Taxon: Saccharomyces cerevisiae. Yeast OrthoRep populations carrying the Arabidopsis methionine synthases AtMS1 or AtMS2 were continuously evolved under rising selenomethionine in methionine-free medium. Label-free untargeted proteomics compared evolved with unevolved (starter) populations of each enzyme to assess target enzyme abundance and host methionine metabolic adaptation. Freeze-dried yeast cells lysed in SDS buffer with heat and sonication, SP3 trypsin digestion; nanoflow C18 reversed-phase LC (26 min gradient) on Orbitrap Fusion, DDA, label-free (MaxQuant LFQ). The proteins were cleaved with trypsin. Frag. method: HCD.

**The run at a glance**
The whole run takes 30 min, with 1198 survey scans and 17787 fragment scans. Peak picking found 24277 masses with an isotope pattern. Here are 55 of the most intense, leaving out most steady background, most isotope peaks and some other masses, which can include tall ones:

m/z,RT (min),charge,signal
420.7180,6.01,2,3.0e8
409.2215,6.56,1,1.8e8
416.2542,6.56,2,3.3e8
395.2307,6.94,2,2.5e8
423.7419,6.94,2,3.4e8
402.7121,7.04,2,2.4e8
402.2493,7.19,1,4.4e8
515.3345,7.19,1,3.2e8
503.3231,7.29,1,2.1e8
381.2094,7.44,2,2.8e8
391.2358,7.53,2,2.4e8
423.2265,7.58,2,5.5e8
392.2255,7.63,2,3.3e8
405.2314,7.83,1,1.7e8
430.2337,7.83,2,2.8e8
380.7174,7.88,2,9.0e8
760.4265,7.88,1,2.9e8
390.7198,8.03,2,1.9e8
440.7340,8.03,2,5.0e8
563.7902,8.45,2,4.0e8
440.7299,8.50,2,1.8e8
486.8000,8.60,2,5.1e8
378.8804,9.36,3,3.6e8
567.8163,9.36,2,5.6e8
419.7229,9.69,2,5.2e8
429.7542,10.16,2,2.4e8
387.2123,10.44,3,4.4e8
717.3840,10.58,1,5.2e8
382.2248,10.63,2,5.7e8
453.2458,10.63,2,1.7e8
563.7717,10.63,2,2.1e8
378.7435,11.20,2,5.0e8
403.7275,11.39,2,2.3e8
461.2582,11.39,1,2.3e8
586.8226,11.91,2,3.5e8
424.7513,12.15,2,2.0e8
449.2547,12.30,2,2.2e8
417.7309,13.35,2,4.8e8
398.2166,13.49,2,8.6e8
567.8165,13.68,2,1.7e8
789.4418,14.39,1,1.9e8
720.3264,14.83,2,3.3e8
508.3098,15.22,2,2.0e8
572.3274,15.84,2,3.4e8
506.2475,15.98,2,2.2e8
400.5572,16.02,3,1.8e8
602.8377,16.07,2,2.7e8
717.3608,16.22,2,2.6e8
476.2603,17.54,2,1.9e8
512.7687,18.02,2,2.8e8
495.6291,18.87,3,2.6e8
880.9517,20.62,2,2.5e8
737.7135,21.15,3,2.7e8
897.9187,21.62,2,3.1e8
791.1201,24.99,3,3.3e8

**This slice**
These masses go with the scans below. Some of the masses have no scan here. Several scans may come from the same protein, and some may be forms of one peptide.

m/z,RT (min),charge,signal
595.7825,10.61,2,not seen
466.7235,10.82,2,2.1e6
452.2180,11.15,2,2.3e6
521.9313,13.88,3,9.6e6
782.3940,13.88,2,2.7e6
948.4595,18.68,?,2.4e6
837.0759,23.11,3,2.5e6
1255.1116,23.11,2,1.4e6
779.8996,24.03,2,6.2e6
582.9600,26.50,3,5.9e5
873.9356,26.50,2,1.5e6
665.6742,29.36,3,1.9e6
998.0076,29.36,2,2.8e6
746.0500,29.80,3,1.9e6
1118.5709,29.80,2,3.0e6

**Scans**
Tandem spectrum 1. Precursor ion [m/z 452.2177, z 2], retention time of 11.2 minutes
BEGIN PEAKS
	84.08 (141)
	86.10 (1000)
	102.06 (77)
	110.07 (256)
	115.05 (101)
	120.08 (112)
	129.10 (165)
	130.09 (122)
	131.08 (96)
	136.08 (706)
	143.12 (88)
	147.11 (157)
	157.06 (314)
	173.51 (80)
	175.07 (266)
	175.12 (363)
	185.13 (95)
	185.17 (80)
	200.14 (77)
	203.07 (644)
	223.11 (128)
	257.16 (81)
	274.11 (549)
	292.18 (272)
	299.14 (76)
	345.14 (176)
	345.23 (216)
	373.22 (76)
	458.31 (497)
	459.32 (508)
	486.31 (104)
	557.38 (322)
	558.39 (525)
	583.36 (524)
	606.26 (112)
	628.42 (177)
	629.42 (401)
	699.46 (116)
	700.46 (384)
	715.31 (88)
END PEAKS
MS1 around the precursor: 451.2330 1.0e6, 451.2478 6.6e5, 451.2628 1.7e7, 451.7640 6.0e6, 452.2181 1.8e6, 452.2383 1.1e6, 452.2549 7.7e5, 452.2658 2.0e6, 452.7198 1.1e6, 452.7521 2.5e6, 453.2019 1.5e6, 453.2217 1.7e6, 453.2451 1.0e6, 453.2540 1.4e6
Assigned peaks:
m/z 175.12: y1
m/z 223.11: a2
m/z 102.06: immonium E
m/z 120.08: immonium F
m/z 136.08: immonium Y
Matches:
#1 SYTFTER - 0.60

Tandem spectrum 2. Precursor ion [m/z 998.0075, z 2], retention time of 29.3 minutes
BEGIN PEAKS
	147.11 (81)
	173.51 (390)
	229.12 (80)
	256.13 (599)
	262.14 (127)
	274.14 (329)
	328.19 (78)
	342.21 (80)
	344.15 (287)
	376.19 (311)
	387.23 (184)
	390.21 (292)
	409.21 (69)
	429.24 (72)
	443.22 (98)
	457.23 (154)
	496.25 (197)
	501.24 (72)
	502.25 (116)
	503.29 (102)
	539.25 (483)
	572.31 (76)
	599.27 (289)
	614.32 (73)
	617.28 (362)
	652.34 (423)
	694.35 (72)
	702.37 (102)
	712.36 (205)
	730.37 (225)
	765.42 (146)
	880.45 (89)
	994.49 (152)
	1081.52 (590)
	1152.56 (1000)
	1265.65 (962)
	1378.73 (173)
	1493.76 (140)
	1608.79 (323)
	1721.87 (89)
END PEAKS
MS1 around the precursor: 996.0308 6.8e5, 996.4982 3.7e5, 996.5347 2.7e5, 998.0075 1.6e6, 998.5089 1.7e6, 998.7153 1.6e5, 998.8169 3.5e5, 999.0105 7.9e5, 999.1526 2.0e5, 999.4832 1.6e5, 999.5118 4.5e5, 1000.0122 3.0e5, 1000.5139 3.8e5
Assigned peaks:
m/z 147.11: y1
m/z 262.14: y2
m/z 376.19: y3
m/z 539.25: y4
m/z 652.34: y5
m/z 765.42: y6
m/z 880.45: y7
m/z 994.49: y8
m/z 1081.52: y9
m/z 1152.56: y10
m/z 1265.65: y11
m/z 1378.73: y12
m/z 1493.76: y13
m/z 1608.79: y14
m/z 1721.87: y15
m/z 274.14: b3
m/z 387.23: b4
m/z 502.25: b5
m/z 617.28: b6
m/z 730.37: b7
m/z 256.13: b3-H2O
m/z 599.27: b6-H2O
m/z 712.36: b7-H2O
m/z 702.37: a7
m/z 229.12: int ID
m/z 328.19: int VID
m/z 342.21: int DII
m/z 344.15: int IDD
m/z 443.22: int VIDD
m/z 457.23: int IDDI
Matches:
#1 SSVIDDIIASNDILYNDK - 0.99

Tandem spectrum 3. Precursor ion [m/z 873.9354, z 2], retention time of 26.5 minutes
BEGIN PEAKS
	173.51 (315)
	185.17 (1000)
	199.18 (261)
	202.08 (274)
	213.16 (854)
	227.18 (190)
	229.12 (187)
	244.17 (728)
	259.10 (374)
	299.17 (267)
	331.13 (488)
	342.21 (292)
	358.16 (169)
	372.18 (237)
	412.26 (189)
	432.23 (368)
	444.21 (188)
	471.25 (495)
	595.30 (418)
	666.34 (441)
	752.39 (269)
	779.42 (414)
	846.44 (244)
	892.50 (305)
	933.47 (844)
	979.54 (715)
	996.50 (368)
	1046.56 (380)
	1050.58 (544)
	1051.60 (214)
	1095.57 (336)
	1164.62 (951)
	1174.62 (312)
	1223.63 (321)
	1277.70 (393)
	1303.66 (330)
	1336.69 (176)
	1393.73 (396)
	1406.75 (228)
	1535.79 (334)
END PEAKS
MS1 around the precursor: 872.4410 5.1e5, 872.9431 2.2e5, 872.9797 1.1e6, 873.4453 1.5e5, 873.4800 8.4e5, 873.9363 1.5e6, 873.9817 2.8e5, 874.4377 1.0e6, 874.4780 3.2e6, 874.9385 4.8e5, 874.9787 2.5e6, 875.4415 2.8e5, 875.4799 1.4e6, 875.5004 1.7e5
Assigned peaks:
m/z 846.44: y8
m/z 933.47: y9
m/z 1046.56: y10
m/z 1174.62: y11
m/z 1303.66: y12
m/z 202.08: b2
m/z 331.13: b3
m/z 444.21: b4
Matches:
#1 SNELEQLSSEALEAAR - 0.90

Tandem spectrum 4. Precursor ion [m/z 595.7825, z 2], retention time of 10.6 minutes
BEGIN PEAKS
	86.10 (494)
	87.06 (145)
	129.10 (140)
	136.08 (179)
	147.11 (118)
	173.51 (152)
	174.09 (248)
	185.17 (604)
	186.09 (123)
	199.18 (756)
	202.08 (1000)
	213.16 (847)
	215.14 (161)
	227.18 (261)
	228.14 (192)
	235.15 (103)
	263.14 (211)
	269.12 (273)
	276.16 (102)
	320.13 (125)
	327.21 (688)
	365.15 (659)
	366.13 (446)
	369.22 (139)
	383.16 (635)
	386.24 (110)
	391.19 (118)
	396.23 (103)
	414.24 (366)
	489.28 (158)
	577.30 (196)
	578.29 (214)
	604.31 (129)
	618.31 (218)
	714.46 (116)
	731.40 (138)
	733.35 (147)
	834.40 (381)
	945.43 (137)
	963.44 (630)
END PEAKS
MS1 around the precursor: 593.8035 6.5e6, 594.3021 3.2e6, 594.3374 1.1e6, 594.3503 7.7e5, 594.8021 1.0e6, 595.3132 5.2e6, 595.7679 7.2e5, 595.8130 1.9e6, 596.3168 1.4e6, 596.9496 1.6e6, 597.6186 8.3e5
Assigned peaks:
m/z 147.11: y1
m/z 276.16: y2
m/z 391.19: y3
m/z 618.31: y5
m/z 731.40: y6
m/z 186.09: b2
m/z 129.10: y1-H2O
m/z 86.10: immonium L/I
m/z 87.06: immonium N
Matches:
#1 ANNC[Carbamidomethyl]INLDEK - 0.90

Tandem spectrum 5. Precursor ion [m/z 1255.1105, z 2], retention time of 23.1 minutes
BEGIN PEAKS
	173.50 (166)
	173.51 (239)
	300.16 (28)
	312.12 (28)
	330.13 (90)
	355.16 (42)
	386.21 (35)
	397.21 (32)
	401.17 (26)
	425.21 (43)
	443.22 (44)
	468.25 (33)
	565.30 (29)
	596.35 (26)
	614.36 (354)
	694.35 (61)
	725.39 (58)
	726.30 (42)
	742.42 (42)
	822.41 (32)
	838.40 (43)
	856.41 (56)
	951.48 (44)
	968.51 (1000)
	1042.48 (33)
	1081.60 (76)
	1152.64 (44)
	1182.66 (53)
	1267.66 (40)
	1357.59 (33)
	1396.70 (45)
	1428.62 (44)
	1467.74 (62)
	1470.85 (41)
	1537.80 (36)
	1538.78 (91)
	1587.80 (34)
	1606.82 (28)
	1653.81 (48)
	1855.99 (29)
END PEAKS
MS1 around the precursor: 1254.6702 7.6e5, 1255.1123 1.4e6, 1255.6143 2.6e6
Assigned peaks:
m/z 614.36: y5
m/z 742.42: y6
m/z 968.51: y8
m/z 1081.60: y9
m/z 1152.64: y10
m/z 1267.66: y11
m/z 1396.70: y12
m/z 1467.74: y13
m/z 1538.78: y14
m/z 1653.81: y15
m/z 330.13: b3
m/z 443.22: b4
m/z 856.41: b8
m/z 1042.48: b10
m/z 1357.59: b13
m/z 1428.62: b14
m/z 386.21: y3-H2O
m/z 596.35: y5-H2O
m/z 725.39: y6-NH3
m/z 951.48: y8-NH3
m/z 312.12: b3-H2O
m/z 425.21: b4-H2O
m/z 726.30: b7-NH3
m/z 838.40: b8-H2O
m/z 300.16: int IAD
m/z 355.16: int PEQ
m/z 397.21: int DAIP
m/z 468.25: int IPEQ
m/z 565.30: int PEQPL
m/z 694.35: int PEQPLE
Matches:
#1 EEAIADNLDAAEDAIPEQPLEQK - 0.99

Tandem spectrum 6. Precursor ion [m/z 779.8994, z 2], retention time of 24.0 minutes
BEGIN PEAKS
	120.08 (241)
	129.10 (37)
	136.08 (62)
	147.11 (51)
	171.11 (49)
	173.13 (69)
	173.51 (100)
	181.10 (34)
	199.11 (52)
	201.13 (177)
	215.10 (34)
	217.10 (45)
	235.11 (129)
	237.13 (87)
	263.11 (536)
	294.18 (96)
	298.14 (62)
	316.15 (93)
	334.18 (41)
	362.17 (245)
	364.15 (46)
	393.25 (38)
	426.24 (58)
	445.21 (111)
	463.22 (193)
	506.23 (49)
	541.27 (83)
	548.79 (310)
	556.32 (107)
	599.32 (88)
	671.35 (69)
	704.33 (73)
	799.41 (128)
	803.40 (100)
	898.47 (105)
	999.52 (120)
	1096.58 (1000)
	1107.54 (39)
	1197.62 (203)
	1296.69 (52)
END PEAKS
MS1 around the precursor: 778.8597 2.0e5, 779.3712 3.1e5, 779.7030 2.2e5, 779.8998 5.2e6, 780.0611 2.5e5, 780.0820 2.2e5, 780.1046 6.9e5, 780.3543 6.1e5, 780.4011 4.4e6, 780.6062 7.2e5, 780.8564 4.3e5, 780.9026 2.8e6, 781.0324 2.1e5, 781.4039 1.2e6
Assigned peaks:
m/z 147.11: y1
m/z 294.18: y2
m/z 393.25: y3
m/z 556.32: y4
m/z 671.35: y5
m/z 799.41: y6
m/z 898.47: y7
m/z 999.52: y8
m/z 1096.58: y9
m/z 548.79: y9++
m/z 1197.62: y10
m/z 599.32: y10++
m/z 1296.69: y11
m/z 263.11: b2
m/z 362.17: b3
m/z 463.22: b4
m/z 129.10: y1-H2O
m/z 445.21: b4-H2O
m/z 235.11: a2
m/z 334.18: a3
m/z 171.11: int TP-CO
m/z 173.13: int VT-CO
m/z 181.10: int TP-H2O
m/z 199.11: int TP
m/z 201.13: int VT
m/z 215.10: int DV
m/z 298.14: int DVT-H2O
m/z 316.15: int DVT
m/z 426.24: int PTVQ
m/z 506.23: int VQDY
m/z 541.27: int PTVQD
m/z 704.33: int PTVQDY
m/z 120.08: immonium F
m/z 136.08: immonium Y
Matches:
#1 FDVTPTVQDYVFK - 0.99

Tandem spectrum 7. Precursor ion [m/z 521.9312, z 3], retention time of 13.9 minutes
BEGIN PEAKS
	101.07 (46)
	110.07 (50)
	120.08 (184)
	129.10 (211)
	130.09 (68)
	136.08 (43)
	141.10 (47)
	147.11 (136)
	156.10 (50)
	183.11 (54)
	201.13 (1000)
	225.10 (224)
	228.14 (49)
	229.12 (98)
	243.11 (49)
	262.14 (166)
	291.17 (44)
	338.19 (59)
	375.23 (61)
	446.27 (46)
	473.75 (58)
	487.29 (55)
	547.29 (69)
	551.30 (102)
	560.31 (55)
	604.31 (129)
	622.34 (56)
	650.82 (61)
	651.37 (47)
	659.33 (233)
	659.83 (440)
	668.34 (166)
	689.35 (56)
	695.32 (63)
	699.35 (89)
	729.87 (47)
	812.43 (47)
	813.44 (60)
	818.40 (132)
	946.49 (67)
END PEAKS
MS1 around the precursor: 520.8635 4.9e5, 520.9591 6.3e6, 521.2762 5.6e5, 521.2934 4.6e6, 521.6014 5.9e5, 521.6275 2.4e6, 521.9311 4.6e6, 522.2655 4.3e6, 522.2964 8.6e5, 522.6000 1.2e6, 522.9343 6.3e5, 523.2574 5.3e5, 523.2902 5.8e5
Assigned peaks:
m/z 147.11: y1
m/z 262.14: y2
m/z 375.23: y3
m/z 446.27: y4
m/z 560.31: y5
m/z 689.35: y6
m/z 818.40: y7
m/z 946.49: y8
m/z 473.75: y8++
m/z 547.29: y9++
m/z 604.31: y10++
m/z 668.34: y11++
m/z 229.12: b2
m/z 129.10: y1-H2O
m/z 130.09: y1-NH3
m/z 659.33: y11-H2O++
m/z 659.83: y11-NH3++
m/z 201.13: a2
m/z 243.11: int QN
m/z 101.07: immonium Q
m/z 120.08: immonium F
Matches:
#1 DIQNFKEENALDK - 0.99

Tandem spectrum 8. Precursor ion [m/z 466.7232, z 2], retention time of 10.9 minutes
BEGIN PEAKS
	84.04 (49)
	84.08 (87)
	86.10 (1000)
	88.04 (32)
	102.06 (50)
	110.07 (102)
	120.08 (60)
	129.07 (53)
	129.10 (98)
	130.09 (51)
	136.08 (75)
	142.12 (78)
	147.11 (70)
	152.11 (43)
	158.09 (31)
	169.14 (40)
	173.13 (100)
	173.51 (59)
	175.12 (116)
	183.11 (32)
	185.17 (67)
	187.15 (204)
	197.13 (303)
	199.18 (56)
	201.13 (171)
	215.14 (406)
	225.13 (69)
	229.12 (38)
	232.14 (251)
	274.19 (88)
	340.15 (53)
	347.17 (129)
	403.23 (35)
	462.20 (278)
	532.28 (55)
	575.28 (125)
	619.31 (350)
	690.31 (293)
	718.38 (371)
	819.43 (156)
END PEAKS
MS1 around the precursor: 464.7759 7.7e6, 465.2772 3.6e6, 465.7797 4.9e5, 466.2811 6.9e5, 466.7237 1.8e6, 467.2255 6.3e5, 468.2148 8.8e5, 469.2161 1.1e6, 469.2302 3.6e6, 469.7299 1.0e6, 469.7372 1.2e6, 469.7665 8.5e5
Assigned peaks:
m/z 175.12: y1
m/z 232.14: y2
m/z 347.17: y3
m/z 462.20: y4
m/z 575.28: y5
m/z 690.31: y6
m/z 158.09: y1-NH3
m/z 225.13: b2-H2O
m/z 340.15: b3-H2O
m/z 102.06: a1
m/z 215.14: a2
m/z 201.13: int ID-CO
m/z 229.12: int ID
m/z 84.04: immonium E-H2O
m/z 86.10: immonium L/I
m/z 88.04: immonium D
Matches:
#1 EIDIDDGR - 0.99

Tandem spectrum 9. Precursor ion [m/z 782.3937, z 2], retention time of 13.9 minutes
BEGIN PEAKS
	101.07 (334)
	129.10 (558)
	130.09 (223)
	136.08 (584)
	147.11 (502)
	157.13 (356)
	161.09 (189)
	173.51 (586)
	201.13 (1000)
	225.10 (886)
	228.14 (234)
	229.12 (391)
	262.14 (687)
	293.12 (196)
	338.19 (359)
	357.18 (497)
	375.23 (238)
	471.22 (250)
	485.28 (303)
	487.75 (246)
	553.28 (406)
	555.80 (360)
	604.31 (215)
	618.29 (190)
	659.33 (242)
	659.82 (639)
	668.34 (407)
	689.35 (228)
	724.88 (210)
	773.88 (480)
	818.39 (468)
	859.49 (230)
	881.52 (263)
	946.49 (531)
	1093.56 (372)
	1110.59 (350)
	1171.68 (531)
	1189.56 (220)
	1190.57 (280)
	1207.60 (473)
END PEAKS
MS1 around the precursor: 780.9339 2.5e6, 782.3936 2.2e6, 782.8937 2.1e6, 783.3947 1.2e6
The same neutral mass as scan 7, at another charge and at about the same time. Shared peaks include scan 7's y1, y2, y3, y6, y7, y8, y10++ and y11++.
Assigned peaks:
m/z 147.11: y1
m/z 262.14: y2
m/z 375.23: y3
m/z 689.35: y6
m/z 818.39: y7
m/z 946.49: y8
m/z 1093.56: y9
m/z 1207.60: y10
m/z 604.31: y10++
m/z 668.34: y11++
m/z 724.88: y12++
m/z 229.12: b2
m/z 357.18: b3
m/z 471.22: b4
m/z 618.29: b5
m/z 1189.56: b10
m/z 129.10: y1-H2O
m/z 130.09: y1-NH3
m/z 1190.57: y10-NH3
m/z 659.33: y11-H2O++
m/z 659.82: y11-NH3++
m/z 201.13: a2
m/z 773.88: precursor-NH3++
m/z 101.07: immonium Q
Matches:
#1 DIQNFKEENALDK - 0.99

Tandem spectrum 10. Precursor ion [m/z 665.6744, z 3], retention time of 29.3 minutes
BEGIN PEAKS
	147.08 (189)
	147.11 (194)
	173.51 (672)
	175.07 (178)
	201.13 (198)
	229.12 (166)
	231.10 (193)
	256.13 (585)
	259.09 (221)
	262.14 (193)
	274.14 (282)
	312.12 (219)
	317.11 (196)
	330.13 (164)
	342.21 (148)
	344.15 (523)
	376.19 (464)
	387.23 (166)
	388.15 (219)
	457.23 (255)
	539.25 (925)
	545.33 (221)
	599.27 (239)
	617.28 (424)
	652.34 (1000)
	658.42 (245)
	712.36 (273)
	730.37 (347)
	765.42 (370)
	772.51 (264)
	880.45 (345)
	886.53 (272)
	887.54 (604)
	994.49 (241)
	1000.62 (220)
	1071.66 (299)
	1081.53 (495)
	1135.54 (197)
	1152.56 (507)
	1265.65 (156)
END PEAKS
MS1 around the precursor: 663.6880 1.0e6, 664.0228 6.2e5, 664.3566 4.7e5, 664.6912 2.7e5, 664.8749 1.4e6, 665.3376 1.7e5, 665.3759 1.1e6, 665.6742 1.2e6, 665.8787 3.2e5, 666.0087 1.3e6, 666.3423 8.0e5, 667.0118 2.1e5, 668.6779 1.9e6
The same neutral mass as scan 2, in a different charge state and at about the same time. Shared peaks include that scan's y4, y5, y6, y7, y8, y9, y10 and y11.
Assigned peaks:
m/z 147.11: y1
m/z 262.14: y2
m/z 376.19: y3
m/z 539.25: y4
m/z 652.34: y5
m/z 765.42: y6
m/z 880.45: y7
m/z 994.49: y8
m/z 1081.53: y9
m/z 1152.56: y10
m/z 1265.65: y11
m/z 175.07: b2
m/z 274.14: b3
m/z 387.23: b4
m/z 617.28: b6
m/z 730.37: b7
m/z 1135.54: y10-NH3
m/z 256.13: b3-H2O
m/z 599.27: b6-H2O
m/z 712.36: b7-H2O
m/z 147.08: a2
m/z 201.13: int ID-CO
m/z 229.12: int ID
m/z 317.11: int SND
m/z 342.21: int DII
m/z 344.15: int IDD
m/z 388.15: int ASND
m/z 457.23: int IDDI
Matches:
#1 SSVIDDIIASNDILYNDK - 0.99

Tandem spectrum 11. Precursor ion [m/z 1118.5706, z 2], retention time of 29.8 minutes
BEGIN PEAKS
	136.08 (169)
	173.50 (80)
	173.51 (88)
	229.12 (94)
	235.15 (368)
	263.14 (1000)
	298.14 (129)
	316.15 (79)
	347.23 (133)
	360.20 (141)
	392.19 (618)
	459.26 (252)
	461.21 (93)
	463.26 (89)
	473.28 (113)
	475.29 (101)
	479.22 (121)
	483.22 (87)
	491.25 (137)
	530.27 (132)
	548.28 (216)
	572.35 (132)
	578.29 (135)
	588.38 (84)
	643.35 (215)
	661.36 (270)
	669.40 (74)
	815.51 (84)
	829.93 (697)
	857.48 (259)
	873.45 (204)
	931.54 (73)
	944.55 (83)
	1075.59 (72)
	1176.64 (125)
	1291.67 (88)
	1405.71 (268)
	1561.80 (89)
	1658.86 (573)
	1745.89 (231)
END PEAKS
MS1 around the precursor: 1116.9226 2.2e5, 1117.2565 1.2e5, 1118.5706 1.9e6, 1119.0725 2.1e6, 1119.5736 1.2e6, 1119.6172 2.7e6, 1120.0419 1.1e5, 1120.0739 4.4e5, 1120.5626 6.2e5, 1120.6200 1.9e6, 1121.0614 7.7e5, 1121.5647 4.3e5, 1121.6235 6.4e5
Assigned peaks:
m/z 347.23: y3
m/z 475.29: y4
m/z 588.38: y5
m/z 815.51: y7
m/z 944.55: y8
m/z 1075.59: y9
m/z 1176.64: y10
m/z 1291.67: y11
m/z 1405.71: y12
m/z 1561.80: y14
m/z 1658.86: y15
m/z 829.93: y15++
m/z 1745.89: y16
m/z 873.45: y16++
m/z 263.14: b2
m/z 392.19: b3
m/z 491.25: b4
m/z 578.29: b5
m/z 235.15: a2
m/z 463.26: a4
m/z 229.12: int VE
m/z 298.14: int EVS-H2O
m/z 316.15: int EVS
m/z 483.22: int PGVND
m/z 136.08: immonium Y
Matches:
#1 YVEVSPGVNDTMENLLQSIK - 0.99

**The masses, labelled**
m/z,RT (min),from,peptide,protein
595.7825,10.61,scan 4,ANNC[Carbamidomethyl]INLDEK,INO1
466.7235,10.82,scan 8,EIDIDDGR,NEW1
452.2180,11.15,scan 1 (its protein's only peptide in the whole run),SYTFTER (uncertain),"SAM35, if the peptide is right (rests on one peptide)"
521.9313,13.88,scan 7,DIQNFKEENALDK,INO1
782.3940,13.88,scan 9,DIQNFKEENALDK,INO1
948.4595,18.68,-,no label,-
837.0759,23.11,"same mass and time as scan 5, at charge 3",EEAIADNLDAAEDAIPEQPLEQK,URA2
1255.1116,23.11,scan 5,EEAIADNLDAAEDAIPEQPLEQK,URA2
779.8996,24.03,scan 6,FDVTPTVQDYVFK,INO1
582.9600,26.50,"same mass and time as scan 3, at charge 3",SNELEQLSSEALEAAR,RPL10
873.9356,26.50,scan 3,SNELEQLSSEALEAAR,RPL10
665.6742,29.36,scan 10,SSVIDDIIASNDILYNDK,INO1
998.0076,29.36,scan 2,SSVIDDIIASNDILYNDK,INO1
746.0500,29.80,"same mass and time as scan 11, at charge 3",YVEVSPGVNDTMENLLQSIK,INO1
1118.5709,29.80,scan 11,YVEVSPGVNDTMENLLQSIK,INO1

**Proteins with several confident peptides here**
- Scans 2, 4, 6, 7, 9, 10 and 11: 5 peptides of Inositol-3-phosphate synthase (INO1, P11986). These scans cover residues 45-57, 199-208, 226-238, 250-269 and 374-391 of its 533 residues.